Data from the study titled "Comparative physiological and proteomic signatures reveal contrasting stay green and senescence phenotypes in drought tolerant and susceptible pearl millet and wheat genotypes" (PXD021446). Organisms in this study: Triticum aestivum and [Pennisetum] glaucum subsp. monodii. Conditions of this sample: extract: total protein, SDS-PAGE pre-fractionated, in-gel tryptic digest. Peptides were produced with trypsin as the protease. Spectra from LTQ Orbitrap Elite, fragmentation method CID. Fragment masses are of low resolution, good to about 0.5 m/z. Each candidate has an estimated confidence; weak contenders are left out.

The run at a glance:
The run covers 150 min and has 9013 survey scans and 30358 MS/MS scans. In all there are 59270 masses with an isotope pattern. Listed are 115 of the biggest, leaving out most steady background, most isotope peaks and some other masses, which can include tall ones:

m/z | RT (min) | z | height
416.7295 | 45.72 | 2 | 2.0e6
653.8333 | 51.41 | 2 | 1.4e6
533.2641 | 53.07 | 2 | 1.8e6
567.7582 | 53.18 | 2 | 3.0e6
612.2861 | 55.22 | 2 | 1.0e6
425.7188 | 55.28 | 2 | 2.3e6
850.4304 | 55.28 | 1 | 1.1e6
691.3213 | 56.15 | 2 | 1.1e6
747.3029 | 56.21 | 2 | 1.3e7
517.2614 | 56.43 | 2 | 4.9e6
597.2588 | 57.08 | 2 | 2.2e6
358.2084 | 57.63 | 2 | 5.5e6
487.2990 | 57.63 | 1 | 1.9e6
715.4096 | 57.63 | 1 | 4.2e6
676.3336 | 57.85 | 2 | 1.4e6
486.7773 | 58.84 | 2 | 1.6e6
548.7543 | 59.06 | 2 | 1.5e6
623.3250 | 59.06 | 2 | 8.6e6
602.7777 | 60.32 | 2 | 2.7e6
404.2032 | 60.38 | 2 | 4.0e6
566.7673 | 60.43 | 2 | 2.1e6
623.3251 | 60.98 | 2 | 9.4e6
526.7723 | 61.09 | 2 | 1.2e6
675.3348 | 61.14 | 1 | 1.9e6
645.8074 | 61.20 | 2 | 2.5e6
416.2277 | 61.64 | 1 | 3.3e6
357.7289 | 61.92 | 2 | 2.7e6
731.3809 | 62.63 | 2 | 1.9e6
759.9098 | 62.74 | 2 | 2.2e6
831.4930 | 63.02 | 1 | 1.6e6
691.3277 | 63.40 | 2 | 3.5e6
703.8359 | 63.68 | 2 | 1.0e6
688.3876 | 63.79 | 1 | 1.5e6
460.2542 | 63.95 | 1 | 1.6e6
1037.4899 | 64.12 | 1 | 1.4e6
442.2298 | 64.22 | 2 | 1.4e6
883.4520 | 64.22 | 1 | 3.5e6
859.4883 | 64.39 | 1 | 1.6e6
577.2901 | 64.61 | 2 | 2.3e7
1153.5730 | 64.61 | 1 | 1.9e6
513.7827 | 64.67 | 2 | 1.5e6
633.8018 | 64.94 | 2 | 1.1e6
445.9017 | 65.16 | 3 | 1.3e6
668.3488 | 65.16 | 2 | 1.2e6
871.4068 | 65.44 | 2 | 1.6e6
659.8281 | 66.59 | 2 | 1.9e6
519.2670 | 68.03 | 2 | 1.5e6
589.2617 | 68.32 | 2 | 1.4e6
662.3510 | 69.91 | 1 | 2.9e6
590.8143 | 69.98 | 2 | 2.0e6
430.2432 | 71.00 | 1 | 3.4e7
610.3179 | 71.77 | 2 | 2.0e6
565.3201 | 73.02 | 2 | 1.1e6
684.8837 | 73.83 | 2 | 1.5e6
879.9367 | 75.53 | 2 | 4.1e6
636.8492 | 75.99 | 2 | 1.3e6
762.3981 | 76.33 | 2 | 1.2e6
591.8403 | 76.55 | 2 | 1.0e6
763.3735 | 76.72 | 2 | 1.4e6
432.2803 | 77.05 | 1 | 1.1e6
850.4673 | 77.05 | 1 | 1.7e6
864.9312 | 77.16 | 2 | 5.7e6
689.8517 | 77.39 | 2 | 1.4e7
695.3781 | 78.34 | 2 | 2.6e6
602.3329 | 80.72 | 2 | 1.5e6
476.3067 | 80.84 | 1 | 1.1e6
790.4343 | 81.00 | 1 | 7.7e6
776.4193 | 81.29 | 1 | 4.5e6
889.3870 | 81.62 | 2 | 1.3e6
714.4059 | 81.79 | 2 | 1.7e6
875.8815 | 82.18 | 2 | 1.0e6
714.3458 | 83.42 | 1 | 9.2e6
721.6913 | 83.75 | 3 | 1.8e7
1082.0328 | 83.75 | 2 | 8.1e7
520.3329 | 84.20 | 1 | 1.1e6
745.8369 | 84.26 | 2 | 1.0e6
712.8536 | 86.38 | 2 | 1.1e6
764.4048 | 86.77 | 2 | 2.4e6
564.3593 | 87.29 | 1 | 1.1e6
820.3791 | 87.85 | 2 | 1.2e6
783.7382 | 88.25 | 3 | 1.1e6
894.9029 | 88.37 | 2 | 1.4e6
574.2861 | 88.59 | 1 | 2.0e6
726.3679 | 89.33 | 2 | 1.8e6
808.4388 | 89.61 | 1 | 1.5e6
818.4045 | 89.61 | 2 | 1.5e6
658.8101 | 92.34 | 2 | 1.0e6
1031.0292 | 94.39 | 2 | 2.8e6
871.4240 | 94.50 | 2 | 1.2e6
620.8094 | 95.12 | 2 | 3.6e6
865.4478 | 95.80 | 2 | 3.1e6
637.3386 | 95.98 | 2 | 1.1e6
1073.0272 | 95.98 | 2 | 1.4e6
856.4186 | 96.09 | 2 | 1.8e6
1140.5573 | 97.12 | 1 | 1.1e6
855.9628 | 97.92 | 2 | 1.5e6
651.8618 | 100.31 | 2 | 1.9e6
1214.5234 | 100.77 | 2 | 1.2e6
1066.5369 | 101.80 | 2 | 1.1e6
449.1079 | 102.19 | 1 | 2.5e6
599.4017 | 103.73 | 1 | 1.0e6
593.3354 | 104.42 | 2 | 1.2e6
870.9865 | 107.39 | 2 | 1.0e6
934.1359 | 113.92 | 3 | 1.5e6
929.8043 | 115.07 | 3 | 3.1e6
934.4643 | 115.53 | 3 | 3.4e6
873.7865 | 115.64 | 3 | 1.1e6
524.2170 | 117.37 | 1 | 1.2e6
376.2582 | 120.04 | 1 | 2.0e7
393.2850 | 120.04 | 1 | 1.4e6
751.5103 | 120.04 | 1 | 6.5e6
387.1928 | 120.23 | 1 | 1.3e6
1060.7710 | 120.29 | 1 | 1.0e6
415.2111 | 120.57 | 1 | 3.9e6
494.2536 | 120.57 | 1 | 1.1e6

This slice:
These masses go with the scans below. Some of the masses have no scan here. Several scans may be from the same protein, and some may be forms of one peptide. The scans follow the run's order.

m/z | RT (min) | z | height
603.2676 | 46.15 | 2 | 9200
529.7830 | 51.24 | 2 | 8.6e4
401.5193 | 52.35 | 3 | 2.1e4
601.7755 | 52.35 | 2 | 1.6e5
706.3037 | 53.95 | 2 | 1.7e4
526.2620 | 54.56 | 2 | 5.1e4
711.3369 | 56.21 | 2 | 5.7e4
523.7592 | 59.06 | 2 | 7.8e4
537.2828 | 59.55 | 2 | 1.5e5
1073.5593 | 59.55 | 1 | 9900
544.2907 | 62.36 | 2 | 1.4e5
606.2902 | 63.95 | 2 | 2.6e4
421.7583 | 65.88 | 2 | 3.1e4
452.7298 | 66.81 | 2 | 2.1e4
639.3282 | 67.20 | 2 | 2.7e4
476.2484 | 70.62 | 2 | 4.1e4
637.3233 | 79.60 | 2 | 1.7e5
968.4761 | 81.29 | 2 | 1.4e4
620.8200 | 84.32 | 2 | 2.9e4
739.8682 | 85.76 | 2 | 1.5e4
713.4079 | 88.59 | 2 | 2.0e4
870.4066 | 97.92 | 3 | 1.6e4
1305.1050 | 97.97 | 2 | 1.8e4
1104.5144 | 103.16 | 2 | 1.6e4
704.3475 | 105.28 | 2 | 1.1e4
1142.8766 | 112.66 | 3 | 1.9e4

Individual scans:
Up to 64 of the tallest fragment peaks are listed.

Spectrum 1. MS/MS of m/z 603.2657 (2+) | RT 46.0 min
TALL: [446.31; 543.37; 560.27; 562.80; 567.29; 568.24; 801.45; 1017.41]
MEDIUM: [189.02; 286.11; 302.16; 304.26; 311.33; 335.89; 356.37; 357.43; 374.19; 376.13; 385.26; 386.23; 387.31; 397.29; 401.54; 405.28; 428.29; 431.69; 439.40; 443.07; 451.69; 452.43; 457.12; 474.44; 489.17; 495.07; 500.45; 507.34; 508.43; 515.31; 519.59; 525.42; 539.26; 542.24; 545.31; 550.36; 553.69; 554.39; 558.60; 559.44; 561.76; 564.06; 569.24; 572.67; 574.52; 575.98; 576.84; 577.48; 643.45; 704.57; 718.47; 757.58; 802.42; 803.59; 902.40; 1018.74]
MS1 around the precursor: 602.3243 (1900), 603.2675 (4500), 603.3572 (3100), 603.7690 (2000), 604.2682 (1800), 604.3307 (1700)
Potential peptides:
  TSDTPEEAAER | near certain, 99%
Assigned peaks: y4 (446.31) | y6 (704.57) | y7 (801.45) | y7²⁺ (401.54) | y9 (1017.41) | b2 (189.02) | b4 (405.28) | y4-H2O (428.29) | b3-H2O (286.11) | b4-H2O (387.31) | y2 or b3 (304.26) | y8 or b9 (902.40) | y7 13C (802.42)

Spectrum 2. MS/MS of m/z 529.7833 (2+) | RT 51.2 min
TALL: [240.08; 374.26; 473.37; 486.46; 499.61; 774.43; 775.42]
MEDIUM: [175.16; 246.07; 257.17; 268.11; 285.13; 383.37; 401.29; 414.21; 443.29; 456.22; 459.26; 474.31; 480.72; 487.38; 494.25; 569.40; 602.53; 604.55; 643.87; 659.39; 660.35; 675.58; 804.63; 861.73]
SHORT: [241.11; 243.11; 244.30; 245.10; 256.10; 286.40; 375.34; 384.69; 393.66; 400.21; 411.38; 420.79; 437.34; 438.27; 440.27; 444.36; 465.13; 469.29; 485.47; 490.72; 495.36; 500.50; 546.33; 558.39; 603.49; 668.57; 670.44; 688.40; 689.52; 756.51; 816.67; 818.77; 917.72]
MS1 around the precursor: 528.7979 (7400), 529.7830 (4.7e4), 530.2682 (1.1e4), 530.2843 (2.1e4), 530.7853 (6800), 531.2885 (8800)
Potential peptides:
  K[+43.0058]IDGEVGAAR | likely, 65%
  [+43.0058]-KIDGEVGAAR | long shot, 25%
Assigned peaks, taking the likeliest candidate: y1 (175.16) | y4 (374.26) | y5 (473.37) | y7 (659.39) | y8 (774.43) | b3 (400.21) | b2-NH3 (268.11) | b3-NH3 (383.37) | b4-NH3 (440.27) | a2 (257.17) | y4 13C (375.34) | y5 13C (474.31) | y7 13C (660.35) | y8 13C (775.42)

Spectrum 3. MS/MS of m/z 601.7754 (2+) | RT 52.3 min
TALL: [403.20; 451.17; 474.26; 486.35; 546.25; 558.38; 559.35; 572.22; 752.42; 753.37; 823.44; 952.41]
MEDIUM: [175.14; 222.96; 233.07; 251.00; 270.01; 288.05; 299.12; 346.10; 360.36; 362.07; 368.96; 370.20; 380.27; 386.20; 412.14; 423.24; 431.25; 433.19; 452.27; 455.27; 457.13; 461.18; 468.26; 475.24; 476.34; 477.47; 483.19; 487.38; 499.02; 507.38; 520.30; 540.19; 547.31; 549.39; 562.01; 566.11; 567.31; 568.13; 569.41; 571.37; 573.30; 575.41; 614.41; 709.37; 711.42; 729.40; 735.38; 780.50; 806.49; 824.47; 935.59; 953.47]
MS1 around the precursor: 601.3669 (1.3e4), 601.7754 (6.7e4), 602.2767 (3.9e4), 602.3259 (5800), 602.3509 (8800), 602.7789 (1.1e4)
Potential peptides:
  YSEAYDAGK[+43.0058]R | very likely, 85%
Assigned peaks: y1 (175.14) | y2 (346.10) | y3 (403.20) | y4 (474.26) | y6 (752.42) | y7 (823.44) | y7²⁺ (412.14) | y8 (952.41) | y9²⁺ (520.30) | b2 (251.00) | b3 (380.27) | b4 (451.17) | b5 (614.41) | b6 (729.40) | y3-NH3 (386.20) | y5-NH3 (572.22) | b2-H2O (233.07) | b3-H2O (362.07) | b4-H2O (433.19) | a4 (423.24) | b4 13C (452.27) | y4 13C (475.24) | y5-NH3 13C (573.30) | y6 13C (753.37) | y7 13C (824.47) | y8 13C (953.47)

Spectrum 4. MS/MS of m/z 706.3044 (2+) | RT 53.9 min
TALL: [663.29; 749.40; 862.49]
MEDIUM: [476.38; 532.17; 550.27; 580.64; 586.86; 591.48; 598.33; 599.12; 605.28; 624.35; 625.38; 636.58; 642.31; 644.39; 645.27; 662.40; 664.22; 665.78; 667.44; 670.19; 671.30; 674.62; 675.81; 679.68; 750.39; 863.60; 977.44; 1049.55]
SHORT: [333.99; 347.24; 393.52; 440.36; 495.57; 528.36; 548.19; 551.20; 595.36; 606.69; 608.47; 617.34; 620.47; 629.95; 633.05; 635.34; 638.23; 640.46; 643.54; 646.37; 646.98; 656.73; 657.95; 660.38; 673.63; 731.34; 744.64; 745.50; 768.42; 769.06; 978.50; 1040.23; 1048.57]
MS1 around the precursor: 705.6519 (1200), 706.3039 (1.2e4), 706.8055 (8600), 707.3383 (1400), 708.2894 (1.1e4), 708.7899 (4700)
Potential peptides:
  TDM[+15.9949]ADIGSEETAR | near certain, 98%
Assigned peaks: y3 (347.24) | y4 (476.38) | y5 (605.28) | y7 (749.40) | y8 (862.49) | y9 (977.44) | y10 (1048.57) | y11²⁺ (598.33) | b5 (550.27) | b6 (663.29) | y7-H2O (731.34) | b5-H2O (532.17) | b6-H2O (645.27) | a6 (635.34) | b5 13C (551.20) | b6-H2O 13C (646.37) | b6 13C (664.22) | y7 13C (750.39) | y8 13C (863.60) | y9 13C (978.50)

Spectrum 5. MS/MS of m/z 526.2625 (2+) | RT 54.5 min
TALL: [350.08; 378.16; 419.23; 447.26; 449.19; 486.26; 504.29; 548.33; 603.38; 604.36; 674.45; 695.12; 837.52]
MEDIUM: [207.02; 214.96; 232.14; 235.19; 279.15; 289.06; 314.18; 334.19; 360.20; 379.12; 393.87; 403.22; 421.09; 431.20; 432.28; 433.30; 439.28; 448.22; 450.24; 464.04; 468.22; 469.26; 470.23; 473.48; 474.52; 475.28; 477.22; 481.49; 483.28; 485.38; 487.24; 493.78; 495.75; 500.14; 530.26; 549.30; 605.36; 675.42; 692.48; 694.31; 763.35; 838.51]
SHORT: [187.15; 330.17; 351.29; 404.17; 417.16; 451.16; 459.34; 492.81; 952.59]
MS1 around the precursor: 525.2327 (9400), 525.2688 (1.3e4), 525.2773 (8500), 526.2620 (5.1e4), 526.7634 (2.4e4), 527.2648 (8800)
Potential peptides:
  VDYAVGSAGGR | near certain, 99%
Assigned peaks: y2 (232.14) | y3 (289.06) | y5 (447.26) | y6 (504.29) | y7 (603.38) | y8 (674.45) | y9 (837.52) | y9²⁺ (419.23) | y10 (952.59) | y10²⁺ (477.22) | b3 (378.16) | b4 (449.19) | b5 (548.33) | b6 (605.36) | b7 (692.48) | b8 (763.35) | b4-H2O (431.20) | b5-H2O (530.26) | a2 (187.15) | a3 (350.08) | y4 or b3-H2O (360.20) | b3 13C (379.12) | b4-H2O 13C (432.28) | y5 13C (448.22) | b4 13C (450.24) | b5 13C (549.30) | y7 13C (604.36) | y8 13C (675.42) | y9 13C (838.51)

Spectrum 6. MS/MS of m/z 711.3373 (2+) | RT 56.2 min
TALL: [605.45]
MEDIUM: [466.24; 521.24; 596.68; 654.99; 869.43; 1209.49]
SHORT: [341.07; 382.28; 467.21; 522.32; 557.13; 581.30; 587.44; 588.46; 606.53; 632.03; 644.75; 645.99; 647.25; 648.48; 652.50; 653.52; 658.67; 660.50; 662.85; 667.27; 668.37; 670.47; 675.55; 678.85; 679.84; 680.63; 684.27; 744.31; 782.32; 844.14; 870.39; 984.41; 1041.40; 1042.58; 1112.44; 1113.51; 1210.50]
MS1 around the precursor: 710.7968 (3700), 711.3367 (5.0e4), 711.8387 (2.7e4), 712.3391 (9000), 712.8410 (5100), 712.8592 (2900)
Potential peptides:
  [+42.0106]-AVPAGDSSGGDKYR | near certain, 99%
Assigned peaks: y3 (466.24) | y4 (581.30) | y7 (782.32) | y8 (869.43) | y10 (1041.40) | y10²⁺ (521.24) | y11 (1112.44) | y12 (1209.49) | y12²⁺ (605.45) | y13²⁺ (654.99) | y12-H2O²⁺ or y12-NH3²⁺ (596.68) | y3 13C (467.21) | y8 13C (870.39) | y10 13C (1042.58) | y11 13C (1113.51) | y12 13C (1210.50)

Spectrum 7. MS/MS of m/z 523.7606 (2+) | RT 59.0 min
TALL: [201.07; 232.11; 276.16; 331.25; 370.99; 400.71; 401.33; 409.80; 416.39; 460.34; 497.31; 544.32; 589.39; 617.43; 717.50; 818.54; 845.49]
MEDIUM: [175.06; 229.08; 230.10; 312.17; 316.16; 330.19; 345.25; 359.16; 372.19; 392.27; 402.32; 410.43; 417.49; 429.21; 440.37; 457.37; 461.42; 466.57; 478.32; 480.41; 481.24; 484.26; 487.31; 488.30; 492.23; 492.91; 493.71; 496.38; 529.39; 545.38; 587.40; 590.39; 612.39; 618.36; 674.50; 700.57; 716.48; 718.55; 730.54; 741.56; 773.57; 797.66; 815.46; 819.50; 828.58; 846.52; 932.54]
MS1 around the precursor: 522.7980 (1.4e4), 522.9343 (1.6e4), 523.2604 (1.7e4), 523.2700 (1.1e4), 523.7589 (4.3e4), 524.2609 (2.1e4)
Potential peptides:
  DLTQEEVGR | near certain, 99%
Assigned peaks: y1 (175.06) | y2 (232.11) | y3 (331.25) | y4 (460.34) | y5 (589.39) | y6 (717.50) | y7 (818.54) | y7²⁺ (409.80) | y8²⁺ (466.57) | b2 (229.08) | b3 (330.19) | b5 (587.40) | b6 (716.48) | b7 (815.46) | b3-H2O (312.17) | b4-H2O (440.37) | a2 (201.07) | y4 13C (461.42) | y5 13C (590.39) | y6 13C (718.55) | y7 13C (819.50)

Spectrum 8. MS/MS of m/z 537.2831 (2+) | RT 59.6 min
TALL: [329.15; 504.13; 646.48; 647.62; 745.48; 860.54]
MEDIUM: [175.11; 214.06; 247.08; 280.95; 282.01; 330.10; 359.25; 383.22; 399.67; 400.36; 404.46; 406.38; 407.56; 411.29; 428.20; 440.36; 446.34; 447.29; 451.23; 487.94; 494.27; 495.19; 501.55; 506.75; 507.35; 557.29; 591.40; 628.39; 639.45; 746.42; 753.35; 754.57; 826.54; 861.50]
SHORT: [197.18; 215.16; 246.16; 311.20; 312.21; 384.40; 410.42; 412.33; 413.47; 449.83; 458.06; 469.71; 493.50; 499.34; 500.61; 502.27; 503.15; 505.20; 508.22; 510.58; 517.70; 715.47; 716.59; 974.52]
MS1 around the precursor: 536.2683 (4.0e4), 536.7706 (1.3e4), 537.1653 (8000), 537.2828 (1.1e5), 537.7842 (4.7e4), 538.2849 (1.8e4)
Potential peptides:
  VNDVEASLAR | near certain, 99%
Assigned peaks: y1 (175.11) | y2 (246.16) | y3 (359.25) | y4 (446.34) | y6 (646.48) | y7 (745.48) | y8 (860.54) | y9 (974.52) | b2 (214.06) | b3 (329.15) | b4 (428.20) | b5 (557.29) | b7 (715.47) | y5-H2O (499.34) | b2-NH3 (197.18) | b3-H2O (311.20) | b3-NH3 (312.21) | b4-NH3 (411.29) | a4 (400.36) | y4 13C (447.29) | y6 13C (647.62) | y7 13C (746.42) | y8 13C (861.50)

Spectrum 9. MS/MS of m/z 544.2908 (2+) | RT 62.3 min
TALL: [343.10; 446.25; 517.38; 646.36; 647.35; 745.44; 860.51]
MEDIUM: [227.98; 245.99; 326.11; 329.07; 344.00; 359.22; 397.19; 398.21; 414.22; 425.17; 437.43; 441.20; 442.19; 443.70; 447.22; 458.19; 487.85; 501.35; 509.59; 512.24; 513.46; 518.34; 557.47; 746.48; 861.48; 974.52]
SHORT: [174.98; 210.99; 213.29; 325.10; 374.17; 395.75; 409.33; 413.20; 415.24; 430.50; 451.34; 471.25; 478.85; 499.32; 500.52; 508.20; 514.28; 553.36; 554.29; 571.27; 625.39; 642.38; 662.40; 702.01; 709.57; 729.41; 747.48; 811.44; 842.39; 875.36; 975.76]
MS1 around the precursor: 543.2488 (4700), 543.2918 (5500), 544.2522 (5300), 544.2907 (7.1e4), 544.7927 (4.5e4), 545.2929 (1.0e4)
Potential peptides:
  INDVEASLAR | near certain, 99%
Assigned peaks: y3 (359.22) | y4 (446.25) | y5 (517.38) | y6 (646.36) | y7 (745.44) | y8 (860.51) | y9 (974.52) | b3 (343.10) | b4 (442.19) | b5 (571.27) | b6 (642.38) | b7 (729.41) | y5-H2O (499.32) | b3-H2O (325.10) | b3-NH3 (326.11) | b4-NH3 (425.17) | b5-NH3 (554.29) | a4 (414.22) | y4 13C (447.22) | y5 13C (518.34) | y6 13C (647.35) | y7 13C (746.48) | y8 13C (861.48)

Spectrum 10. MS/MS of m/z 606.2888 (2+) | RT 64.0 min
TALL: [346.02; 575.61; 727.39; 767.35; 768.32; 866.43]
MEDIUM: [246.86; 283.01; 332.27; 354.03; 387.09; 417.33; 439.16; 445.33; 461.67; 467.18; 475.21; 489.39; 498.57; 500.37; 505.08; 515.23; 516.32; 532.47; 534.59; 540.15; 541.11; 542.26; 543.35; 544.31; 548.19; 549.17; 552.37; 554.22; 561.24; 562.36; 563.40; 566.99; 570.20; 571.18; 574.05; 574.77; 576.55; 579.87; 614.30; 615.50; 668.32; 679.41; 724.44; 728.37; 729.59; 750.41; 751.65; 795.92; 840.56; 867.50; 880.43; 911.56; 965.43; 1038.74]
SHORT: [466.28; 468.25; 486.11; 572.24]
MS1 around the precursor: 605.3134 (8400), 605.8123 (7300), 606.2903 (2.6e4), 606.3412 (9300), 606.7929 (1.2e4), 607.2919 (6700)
Potential peptides:
  MDVVYEK[+43.0058]ER | very likely, 85%
Assigned peaks: y3 (475.21) | y5 (767.35) | y6 (866.43) | y7 (965.43) | b2 (246.86) | b3 (346.02) | b4 (445.33) | y5-NH3 (750.41) | a7 (880.43) | y5 13C (768.32) | y6 13C (867.50)

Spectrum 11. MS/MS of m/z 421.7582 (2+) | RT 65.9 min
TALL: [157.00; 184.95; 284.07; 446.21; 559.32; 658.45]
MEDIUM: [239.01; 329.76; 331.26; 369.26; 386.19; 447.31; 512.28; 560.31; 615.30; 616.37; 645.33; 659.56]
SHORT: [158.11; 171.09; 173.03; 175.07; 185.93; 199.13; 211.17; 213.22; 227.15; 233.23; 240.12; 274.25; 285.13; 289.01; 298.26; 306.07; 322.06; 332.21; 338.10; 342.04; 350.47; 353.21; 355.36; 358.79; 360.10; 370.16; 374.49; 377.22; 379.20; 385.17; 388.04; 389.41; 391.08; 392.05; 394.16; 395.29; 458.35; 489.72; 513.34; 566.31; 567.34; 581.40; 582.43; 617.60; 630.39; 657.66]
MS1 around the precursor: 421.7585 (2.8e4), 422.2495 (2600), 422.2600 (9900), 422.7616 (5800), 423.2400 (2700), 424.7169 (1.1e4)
Potential peptides:
  ALVIDGVR | near certain, 99%
Assigned peaks: y1 (175.07) | y3 (331.26) | y4 (446.21) | y5 (559.32) | y6 (658.45) | y6²⁺ (329.76) | b2 (184.95) | b3 (284.07) | b5 (512.28) | a4 (369.26) | a2 or y1-H2O (157.00) | y4 13C (447.31) | y5 13C (560.31) | y6 13C (659.56)

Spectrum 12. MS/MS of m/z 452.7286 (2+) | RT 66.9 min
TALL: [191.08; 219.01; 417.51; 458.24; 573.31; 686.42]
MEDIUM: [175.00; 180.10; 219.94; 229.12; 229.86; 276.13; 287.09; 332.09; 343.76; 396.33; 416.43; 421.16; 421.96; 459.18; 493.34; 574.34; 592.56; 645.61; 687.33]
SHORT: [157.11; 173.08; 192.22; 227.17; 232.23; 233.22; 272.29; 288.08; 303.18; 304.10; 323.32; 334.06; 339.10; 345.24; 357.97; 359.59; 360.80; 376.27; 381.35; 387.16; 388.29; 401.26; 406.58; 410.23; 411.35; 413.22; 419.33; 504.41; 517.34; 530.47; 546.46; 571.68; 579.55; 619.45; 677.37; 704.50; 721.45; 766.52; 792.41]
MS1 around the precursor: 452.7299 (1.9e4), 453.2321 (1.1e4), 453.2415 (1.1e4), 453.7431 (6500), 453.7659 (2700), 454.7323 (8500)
Potential peptides:
  AFLDPEGR | very likely, 95%
Assigned peaks: y1 (175.00) | y2 (232.23) | y4 (458.24) | y5 (573.31) | y5²⁺ (287.09) | y6 (686.42) | y7²⁺ (417.51) | b2 (219.01) | b3 (332.09) | y1-H2O (157.11) | a2 (191.08) | a3 (304.10) | y4 13C (459.18) | y5 13C (574.34) | y6 13C (687.33)

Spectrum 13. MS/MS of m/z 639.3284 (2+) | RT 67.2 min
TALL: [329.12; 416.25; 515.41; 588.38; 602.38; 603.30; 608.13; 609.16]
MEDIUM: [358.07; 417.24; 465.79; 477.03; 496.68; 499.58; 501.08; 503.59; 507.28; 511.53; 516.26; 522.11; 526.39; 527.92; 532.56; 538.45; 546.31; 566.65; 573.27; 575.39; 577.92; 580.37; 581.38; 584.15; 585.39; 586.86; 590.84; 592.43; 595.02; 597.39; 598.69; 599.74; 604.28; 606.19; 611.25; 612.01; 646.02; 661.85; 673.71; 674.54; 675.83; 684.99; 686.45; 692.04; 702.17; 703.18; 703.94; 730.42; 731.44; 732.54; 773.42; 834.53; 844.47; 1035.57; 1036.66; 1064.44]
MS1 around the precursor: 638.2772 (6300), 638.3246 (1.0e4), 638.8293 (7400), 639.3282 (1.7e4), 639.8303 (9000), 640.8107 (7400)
Potential peptides:
  IEDFK[+43.0058]SVSPGR | very likely, 90%
Assigned peaks: y3 (329.12) | y4 (416.25) | y5 (515.41) | y6 (602.38) | y7 (773.42) | y9 (1035.57) | b3 (358.07) | b7-H2O (844.47) | y4 13C (417.24) | y6 13C (603.30) | y9 13C (1036.66)

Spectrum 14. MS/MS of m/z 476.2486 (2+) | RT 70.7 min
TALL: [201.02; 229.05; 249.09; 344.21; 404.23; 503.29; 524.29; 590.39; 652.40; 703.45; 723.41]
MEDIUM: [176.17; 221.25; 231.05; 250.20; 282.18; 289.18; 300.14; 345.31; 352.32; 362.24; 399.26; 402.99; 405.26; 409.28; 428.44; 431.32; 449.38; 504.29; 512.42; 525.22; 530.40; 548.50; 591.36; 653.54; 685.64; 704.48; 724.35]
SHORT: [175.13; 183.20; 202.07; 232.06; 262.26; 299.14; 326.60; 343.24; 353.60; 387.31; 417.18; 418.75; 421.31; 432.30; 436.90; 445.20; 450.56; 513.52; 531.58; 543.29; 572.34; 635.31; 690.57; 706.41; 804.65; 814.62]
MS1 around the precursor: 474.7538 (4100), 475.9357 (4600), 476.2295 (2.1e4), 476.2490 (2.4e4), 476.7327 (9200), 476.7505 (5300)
Potential peptides:
  FTLSVN[+0.9840]GGR | near certain, 99%
Assigned peaks: y1 (175.13) | y3 (289.18) | y4 (404.23) | y5 (503.29) | y6 (590.39) | y7 (703.45) | y7²⁺ (352.32) | b2 (249.09) | b3 (362.24) | b4 (449.38) | y6-H2O (572.34) | b2-H2O (231.05) | b3-H2O (344.21) | b4-H2O (431.32) | b5-H2O (530.40) | a2 (221.25) | a4 (421.31) | y4 13C (405.26) | b4-H2O 13C (432.30) | b4 13C (450.56) | y5 13C (504.29) | b5-H2O 13C (531.58) | y6 13C (591.36) | y7 13C (704.48)

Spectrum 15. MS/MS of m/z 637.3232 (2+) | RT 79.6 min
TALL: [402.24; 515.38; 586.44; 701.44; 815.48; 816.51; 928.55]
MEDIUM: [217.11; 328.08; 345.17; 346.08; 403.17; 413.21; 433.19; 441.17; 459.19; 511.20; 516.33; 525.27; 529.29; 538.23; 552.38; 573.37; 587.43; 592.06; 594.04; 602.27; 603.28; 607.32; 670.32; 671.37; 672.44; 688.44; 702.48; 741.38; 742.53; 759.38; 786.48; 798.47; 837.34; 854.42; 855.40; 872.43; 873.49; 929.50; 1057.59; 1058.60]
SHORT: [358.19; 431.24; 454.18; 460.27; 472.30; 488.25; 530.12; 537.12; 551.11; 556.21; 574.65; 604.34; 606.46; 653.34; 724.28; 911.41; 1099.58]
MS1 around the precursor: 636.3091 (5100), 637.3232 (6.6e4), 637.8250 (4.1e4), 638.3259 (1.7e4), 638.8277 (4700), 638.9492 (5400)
Potential peptides:
  TDELNDALGGLR | near certain, 99%
Assigned peaks: y3 (345.17) | y4 (402.24) | y5 (515.38) | y6 (586.44) | y7 (701.44) | y8 (815.48) | y9 (928.55) | y10 (1057.59) | y10²⁺ (529.29) | b2 (217.11) | b3 (346.08) | b4 (459.19) | b5 (573.37) | b6 (688.44) | b7 (759.38) | b8 (872.43) | b11 (1099.58) | y8-NH3 (798.47) | b4-H2O (441.17) | b5-NH3 (556.21) | b6-H2O (670.32) | b6-NH3 (671.37) | b7-H2O (741.38) | b8-H2O (854.42) | b8-NH3 (855.40) | b9-H2O (911.41) | a4 (431.24) | y4 13C (403.17) | b4 13C (460.27) | y5 13C (516.33) | y6 13C (587.43) | b6-NH3 13C (672.44) | y7 13C (702.48) | y8 13C (816.51) | b8 13C (873.49) | y10 13C (1058.60)

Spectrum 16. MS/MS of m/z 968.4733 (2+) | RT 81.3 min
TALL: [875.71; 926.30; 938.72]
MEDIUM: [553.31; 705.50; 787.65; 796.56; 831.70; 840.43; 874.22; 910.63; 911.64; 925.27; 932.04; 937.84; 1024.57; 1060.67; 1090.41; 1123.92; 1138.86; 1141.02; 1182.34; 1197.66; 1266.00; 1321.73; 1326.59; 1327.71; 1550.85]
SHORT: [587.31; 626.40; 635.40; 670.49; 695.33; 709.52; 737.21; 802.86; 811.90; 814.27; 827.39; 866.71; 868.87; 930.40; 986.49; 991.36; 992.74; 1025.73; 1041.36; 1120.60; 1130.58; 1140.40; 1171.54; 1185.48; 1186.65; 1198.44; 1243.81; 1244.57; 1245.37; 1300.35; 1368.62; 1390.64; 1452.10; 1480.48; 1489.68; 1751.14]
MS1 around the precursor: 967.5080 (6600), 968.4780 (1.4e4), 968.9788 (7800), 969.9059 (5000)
Potential peptides:
  SVPYYEGDDNPNVVVLR | near certain, 99%
Assigned peaks: y8 (910.63) | y11 (1197.66) | y12 (1326.59) | y13 (1489.68) | y15²⁺ (875.71) | y16²⁺ (925.27) | b10 (1140.40) | y7 or b7 (796.56) | y8 13C (911.64) | y12 13C (1327.71)

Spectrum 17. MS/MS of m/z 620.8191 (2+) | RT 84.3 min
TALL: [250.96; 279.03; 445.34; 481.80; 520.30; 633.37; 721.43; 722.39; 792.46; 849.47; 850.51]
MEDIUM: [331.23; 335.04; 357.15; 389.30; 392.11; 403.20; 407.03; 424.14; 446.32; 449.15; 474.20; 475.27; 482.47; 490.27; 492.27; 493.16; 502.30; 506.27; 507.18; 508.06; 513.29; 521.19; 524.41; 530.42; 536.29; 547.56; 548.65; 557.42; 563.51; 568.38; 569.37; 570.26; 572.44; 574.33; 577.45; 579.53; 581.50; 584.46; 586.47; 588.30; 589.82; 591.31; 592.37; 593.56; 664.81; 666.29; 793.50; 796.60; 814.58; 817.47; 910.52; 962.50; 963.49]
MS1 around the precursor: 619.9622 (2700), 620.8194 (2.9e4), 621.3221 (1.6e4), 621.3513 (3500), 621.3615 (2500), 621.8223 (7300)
Potential peptides:
  DYIGALYNGVR | near certain, 99%
Assigned peaks: y3 (331.23) | y4 (445.34) | y6 (721.43) | y7 (792.46) | y8 (849.47) | y9 (962.50) | y9²⁺ (481.80) | y10²⁺ (563.51) | b2 (279.03) | b3 (392.11) | b4 (449.15) | b5 (520.30) | b6 (633.37) | b8 (910.52) | y5-NH3 (591.31) | b5-H2O (502.30) | a2 (250.96) | a5 (492.27) | y4 13C (446.32) | b5 13C (521.19) | y6 13C (722.39) | y7 13C (793.50) | y8 13C (850.51) | y9 13C (963.49)

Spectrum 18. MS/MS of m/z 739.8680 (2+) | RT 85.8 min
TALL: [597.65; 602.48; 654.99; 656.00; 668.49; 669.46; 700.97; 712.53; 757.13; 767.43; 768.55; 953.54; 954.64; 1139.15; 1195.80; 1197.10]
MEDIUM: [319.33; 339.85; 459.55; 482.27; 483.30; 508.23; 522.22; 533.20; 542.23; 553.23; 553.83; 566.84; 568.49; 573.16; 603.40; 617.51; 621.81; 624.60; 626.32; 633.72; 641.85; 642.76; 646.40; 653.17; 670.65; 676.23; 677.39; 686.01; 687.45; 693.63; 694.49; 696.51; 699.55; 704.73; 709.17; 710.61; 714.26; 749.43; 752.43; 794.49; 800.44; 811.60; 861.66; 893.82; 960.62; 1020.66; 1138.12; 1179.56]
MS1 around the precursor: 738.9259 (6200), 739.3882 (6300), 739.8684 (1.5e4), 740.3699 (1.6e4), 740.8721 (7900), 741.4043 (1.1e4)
Potential peptides:
  GLIGGQWVDAYDGK | near certain, 99%
Assigned peaks: y3 (319.33) | y4 (482.27) | y5 (553.23) | y6 (668.49) | y7 (767.43) | y8 (953.54) | y11 (1195.80) | y12²⁺ (654.99) | b7 (712.53) | b8 (811.60) | y7-H2O (749.43) | b7-H2O (694.49) | b8-NH3 (794.49) | y7 13C (768.55) | y8 13C (954.64)

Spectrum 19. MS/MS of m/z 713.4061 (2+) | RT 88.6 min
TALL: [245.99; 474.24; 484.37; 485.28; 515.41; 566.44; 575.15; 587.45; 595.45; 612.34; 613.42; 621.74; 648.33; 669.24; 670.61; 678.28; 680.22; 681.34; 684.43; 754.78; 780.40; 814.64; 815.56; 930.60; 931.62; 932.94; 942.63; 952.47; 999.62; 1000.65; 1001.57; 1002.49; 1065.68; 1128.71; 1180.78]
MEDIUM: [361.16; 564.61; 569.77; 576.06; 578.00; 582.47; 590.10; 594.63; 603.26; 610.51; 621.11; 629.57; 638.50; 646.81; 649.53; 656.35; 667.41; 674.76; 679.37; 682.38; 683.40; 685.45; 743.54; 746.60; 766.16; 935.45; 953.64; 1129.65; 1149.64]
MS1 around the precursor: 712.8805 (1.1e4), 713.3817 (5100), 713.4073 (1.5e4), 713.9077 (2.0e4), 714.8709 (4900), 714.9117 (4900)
Potential peptides:
  LAIEGQLNLLDAR | near certain, 99%
Assigned peaks: y2 (245.99) | y3 (361.16) | y4 (474.24) | y5 (587.45) | y7 (814.64) | y8 (942.63) | y9 (999.62) | y10 (1128.71) | y11²⁺ (621.74) | b5 (484.37) | b6 (612.34) | b9 (952.47) | b10 (1065.68) | b11 (1180.78) | y6-NH3 (684.43) | b6-NH3 (595.45) | b5 13C (485.28) | y7 13C (815.56) | b9 13C (953.64) | y9 13C (1000.65) | y10 13C (1129.65)

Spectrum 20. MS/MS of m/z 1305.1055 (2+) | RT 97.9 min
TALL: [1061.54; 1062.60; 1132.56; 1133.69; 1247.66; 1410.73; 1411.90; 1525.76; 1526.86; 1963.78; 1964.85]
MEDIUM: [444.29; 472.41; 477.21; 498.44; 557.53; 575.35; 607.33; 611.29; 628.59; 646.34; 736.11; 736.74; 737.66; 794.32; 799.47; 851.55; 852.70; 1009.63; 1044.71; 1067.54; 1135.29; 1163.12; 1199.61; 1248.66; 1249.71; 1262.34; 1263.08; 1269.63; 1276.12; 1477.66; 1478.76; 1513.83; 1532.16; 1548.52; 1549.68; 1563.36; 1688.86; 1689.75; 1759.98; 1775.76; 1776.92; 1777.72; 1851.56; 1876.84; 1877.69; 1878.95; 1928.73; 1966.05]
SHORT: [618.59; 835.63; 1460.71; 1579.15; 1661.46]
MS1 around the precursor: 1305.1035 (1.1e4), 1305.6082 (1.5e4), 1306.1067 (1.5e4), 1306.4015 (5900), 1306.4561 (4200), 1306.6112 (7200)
Potential peptides:
  SSGGPFISTSYDYDAPIDEYGLVR | near certain, 99%
Assigned peaks: y4 (444.29) | y5 (607.33) | y7 (851.55) | y9 (1061.54) | y10 (1132.56) | y11 (1247.66) | y12 (1410.73) | y13 (1525.76) | y14 (1688.86) | y15 (1775.76) | y16 (1876.84) | y17 (1963.78) | b7 (646.34) | b12 (1199.61) | b14 (1477.66) | b15 (1548.52) | y9-NH3 (1044.71) | b11-NH3 (1067.54) | y7 13C (852.70) | y9 13C (1062.60) | y10 13C (1133.69) | y11 13C (1248.66) | y12 13C (1411.90) | b14 13C (1478.76) | y14 13C (1689.75) | y15 13C (1776.92) | y17 13C (1964.85)

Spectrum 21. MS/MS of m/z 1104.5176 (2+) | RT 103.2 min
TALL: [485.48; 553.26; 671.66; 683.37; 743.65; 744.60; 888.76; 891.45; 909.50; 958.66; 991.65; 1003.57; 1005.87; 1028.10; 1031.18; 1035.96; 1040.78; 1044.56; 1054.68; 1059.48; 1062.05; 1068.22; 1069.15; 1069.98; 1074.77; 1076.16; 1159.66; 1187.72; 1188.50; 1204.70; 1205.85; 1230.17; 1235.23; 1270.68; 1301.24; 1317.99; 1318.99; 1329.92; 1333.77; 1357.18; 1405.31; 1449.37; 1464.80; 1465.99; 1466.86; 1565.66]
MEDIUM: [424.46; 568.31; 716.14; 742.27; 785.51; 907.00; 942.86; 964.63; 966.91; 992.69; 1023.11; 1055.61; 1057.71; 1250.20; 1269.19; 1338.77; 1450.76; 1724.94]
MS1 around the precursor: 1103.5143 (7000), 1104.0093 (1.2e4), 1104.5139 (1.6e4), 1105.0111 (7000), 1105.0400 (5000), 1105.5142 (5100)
Potential peptides:
  SDDDPNVFLVNDFEDPLQK at M+1 | toss-up, 45%
Assigned peaks: y4 (485.48) | y8 (991.65) | y10 (1204.70) | y12 (1464.80) | b9 (1003.57) | a13 (1450.76) | y8 13C (992.69) | y10 13C (1205.85)

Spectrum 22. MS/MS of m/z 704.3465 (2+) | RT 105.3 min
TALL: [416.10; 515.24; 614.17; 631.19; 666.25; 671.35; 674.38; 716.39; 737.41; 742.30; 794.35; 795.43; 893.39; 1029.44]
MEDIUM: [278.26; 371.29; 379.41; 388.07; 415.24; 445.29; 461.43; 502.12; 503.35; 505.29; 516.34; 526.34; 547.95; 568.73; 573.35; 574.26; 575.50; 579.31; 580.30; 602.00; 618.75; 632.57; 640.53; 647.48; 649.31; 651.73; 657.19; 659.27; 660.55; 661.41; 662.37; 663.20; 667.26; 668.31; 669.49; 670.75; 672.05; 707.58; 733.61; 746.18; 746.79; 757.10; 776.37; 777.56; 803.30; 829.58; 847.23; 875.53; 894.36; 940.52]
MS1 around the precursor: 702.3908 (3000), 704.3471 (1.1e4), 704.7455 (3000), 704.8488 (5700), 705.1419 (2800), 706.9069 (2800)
Potential peptides:
  [+42.0106]-MELVVGASEATMK | very likely, 90%
  [+42.0106]-MEIVVGASEATMK | long shot, 5%
Assigned peaks, taking the likeliest candidate: y2 (278.26) | y5 (579.31) | y6 (666.25) | y7 (737.41) | y8 (794.35) | y9 (893.39) | b3 (416.10) | b4 (515.24) | b5 (614.17) | b6 (671.35) | b7 (742.30) | b10 (1029.44) | y8-H2O (776.37) | a3 (388.07) | b4 13C (516.34) | y6 13C (667.26) | y8-H2O 13C (777.56) | y8 13C (795.43) | y9 13C (894.36)

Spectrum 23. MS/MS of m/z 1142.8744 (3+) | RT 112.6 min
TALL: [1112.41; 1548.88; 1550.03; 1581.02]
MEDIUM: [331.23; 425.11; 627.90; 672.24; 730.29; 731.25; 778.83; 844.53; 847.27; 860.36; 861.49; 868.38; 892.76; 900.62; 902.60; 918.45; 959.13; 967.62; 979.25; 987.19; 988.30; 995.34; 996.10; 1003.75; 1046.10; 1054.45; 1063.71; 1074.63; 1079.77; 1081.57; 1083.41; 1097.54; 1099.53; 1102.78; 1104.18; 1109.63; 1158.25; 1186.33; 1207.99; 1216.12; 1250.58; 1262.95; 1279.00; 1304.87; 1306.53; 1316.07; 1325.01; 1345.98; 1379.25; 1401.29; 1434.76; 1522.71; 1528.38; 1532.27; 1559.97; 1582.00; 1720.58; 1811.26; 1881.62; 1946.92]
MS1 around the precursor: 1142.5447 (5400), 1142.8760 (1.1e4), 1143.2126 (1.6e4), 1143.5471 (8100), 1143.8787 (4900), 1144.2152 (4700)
Potential peptides:
  SKFTTPAGDDPVAIDFTGM[+15.9949]GKGEAWVN[+0.9840]GQSIGR | long shot, 20%
  SKFTTPAGDDPVAIDFTGM[+15.9949]GKGEAWVNGQSIGR at M+1 | long shot, 10%
Assigned peaks, taking the likeliest candidate: b11-H2O (1099.53)

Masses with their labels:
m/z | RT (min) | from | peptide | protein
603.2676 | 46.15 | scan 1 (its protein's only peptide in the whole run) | TSDTPEEAAER | Major facilitator superfamily (MFS) profile domain-containing protein (A0A9R1J888) (rests on one peptide)
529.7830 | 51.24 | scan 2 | K[+43.0058]IDGEVGAAR (site uncertain) | SUN domain-containing protein (A0A9R1JTN9)
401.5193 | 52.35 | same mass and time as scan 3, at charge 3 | YSEAYDAGK[+43.0058]R | SUN domain-containing protein (A0A9R1JTN9)
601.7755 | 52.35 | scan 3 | YSEAYDAGK[+43.0058]R | SUN domain-containing protein (A0A9R1JTN9)
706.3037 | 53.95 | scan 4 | TDM[+15.9949]ADIGSEETAR | TBC1 domain family member 15 (A0A3B6PPC4)
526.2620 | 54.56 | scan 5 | VDYAVGSAGGR | SUN domain-containing protein (A0A9R1JTN9)
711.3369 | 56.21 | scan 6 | [+42.0106]-AVPAGDSSGGDKYR | Pathogen-related protein (A0A9R1FKX4)
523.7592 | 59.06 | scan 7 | DLTQEEVGR | AAA+ ATPase domain-containing protein (A0A9R1IZK9)
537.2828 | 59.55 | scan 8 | VNDVEASLAR | SUN domain-containing protein (A0A9R1JTN9)
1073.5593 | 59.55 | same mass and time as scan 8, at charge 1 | VNDVEASLAR | SUN domain-containing protein (A0A9R1JTN9)
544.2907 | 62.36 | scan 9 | INDVEASLAR | a variant or close relative of SUN domain-containing protein (A0A9R1JTN9)
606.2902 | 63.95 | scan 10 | MDVVYEK[+43.0058]ER | TBC1 domain family member 15 (A0A3B6PPC4)
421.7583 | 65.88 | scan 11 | ALVIDGVR | Beta-galactosidase (A0A3B6JK71)
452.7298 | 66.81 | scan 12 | AFLDPEGR | TBC1 domain family member 15 (A0A3B6PPC4)
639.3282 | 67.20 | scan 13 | IEDFK[+43.0058]SVSPGR | Pathogen-related protein (A0A9R1FKX4)
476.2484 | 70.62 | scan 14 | FTLSVN[+0.9840]GGR | Pathogen-related protein (A0A9R1FKX4)
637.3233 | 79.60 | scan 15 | TDELNDALGGLR | SUN domain-containing protein (A0A9R1JTN9)
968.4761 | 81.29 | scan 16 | SVPYYEGDDNPNVVVLR | TBC1 domain family member 15 (A0A3B6PPC4)
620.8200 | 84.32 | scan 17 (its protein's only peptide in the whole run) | DYIGALYNGVR | GH18 domain-containing protein (A0A3B5ZRR5) (rests on one peptide)
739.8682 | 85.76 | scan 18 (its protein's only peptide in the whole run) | GLIGGQWVDAYDGK | Succinate-semialdehyde dehydrogenase (A0A9R1L5L6) (rests on one peptide)
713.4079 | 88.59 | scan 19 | LAIEGQLNLLDAR | SUN domain-containing protein (A0A9R1JTN9)
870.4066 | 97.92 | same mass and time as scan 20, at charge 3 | SSGGPFISTSYDYDAPIDEYGLVR | Beta-galactosidase (A0A3B6JK71)
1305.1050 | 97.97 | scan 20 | SSGGPFISTSYDYDAPIDEYGLVR | Beta-galactosidase (A0A3B6JK71)
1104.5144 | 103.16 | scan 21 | SDDDPNVFLVNDFEDPLQK at M+1 (only a guess) | TBC1 domain family member 15 (A0A3B6PPC4), if the peptide is right
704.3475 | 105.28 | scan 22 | [+42.0106]-MELVVGASEATMK | AAA+ ATPase domain-containing protein (A0A9R1IZK9)
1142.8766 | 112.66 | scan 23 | SKFTTPAGDDPVAIDFTGM[+15.9949]GKGEAWVN[+0.9840]GQSIGR (only a guess) | Beta-galactosidase (A0A3B6JK71), if the peptide is right

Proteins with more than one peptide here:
- Scans 2, 3, 5, 8, 9, 15 and 19: 7 peptides of SUN domain-containing protein (LOC123069651, A0A9R1JTN9, Triticum aestivum) or of its close relatives.
- Scans 4, 10, 12 and 16: 4 peptides of TBC1 domain family member 15 (LOC123137956, A0A3B6PPC4, Triticum aestivum). These scans cover residues 49-70, 360-367 and 457-473 of its 682 residues. Scan 21 may belong here too.
- Scans 6, 13 and 14: 3 peptides of Pathogen-related protein (LOC123065636, A0A9R1FKX4, Triticum aestivum). These scans cover residues 2-15 and 77-96 of its 261 residues.
- Scans 7 and 22: 2 peptides of AAA+ ATPase domain-containing protein (CFC21_014754, A0A9R1IZK9, Triticum aestivum). These scans cover residues 1-13 and 464-472 of its 990 residues.
- Scans 11 and 20: 2 peptides of Beta-galactosidase (LOC123098019, A0A3B6JK71, Triticum aestivum). These scans cover residues 36-43 and 305-328 of its 867 residues. Scan 23 may belong here too.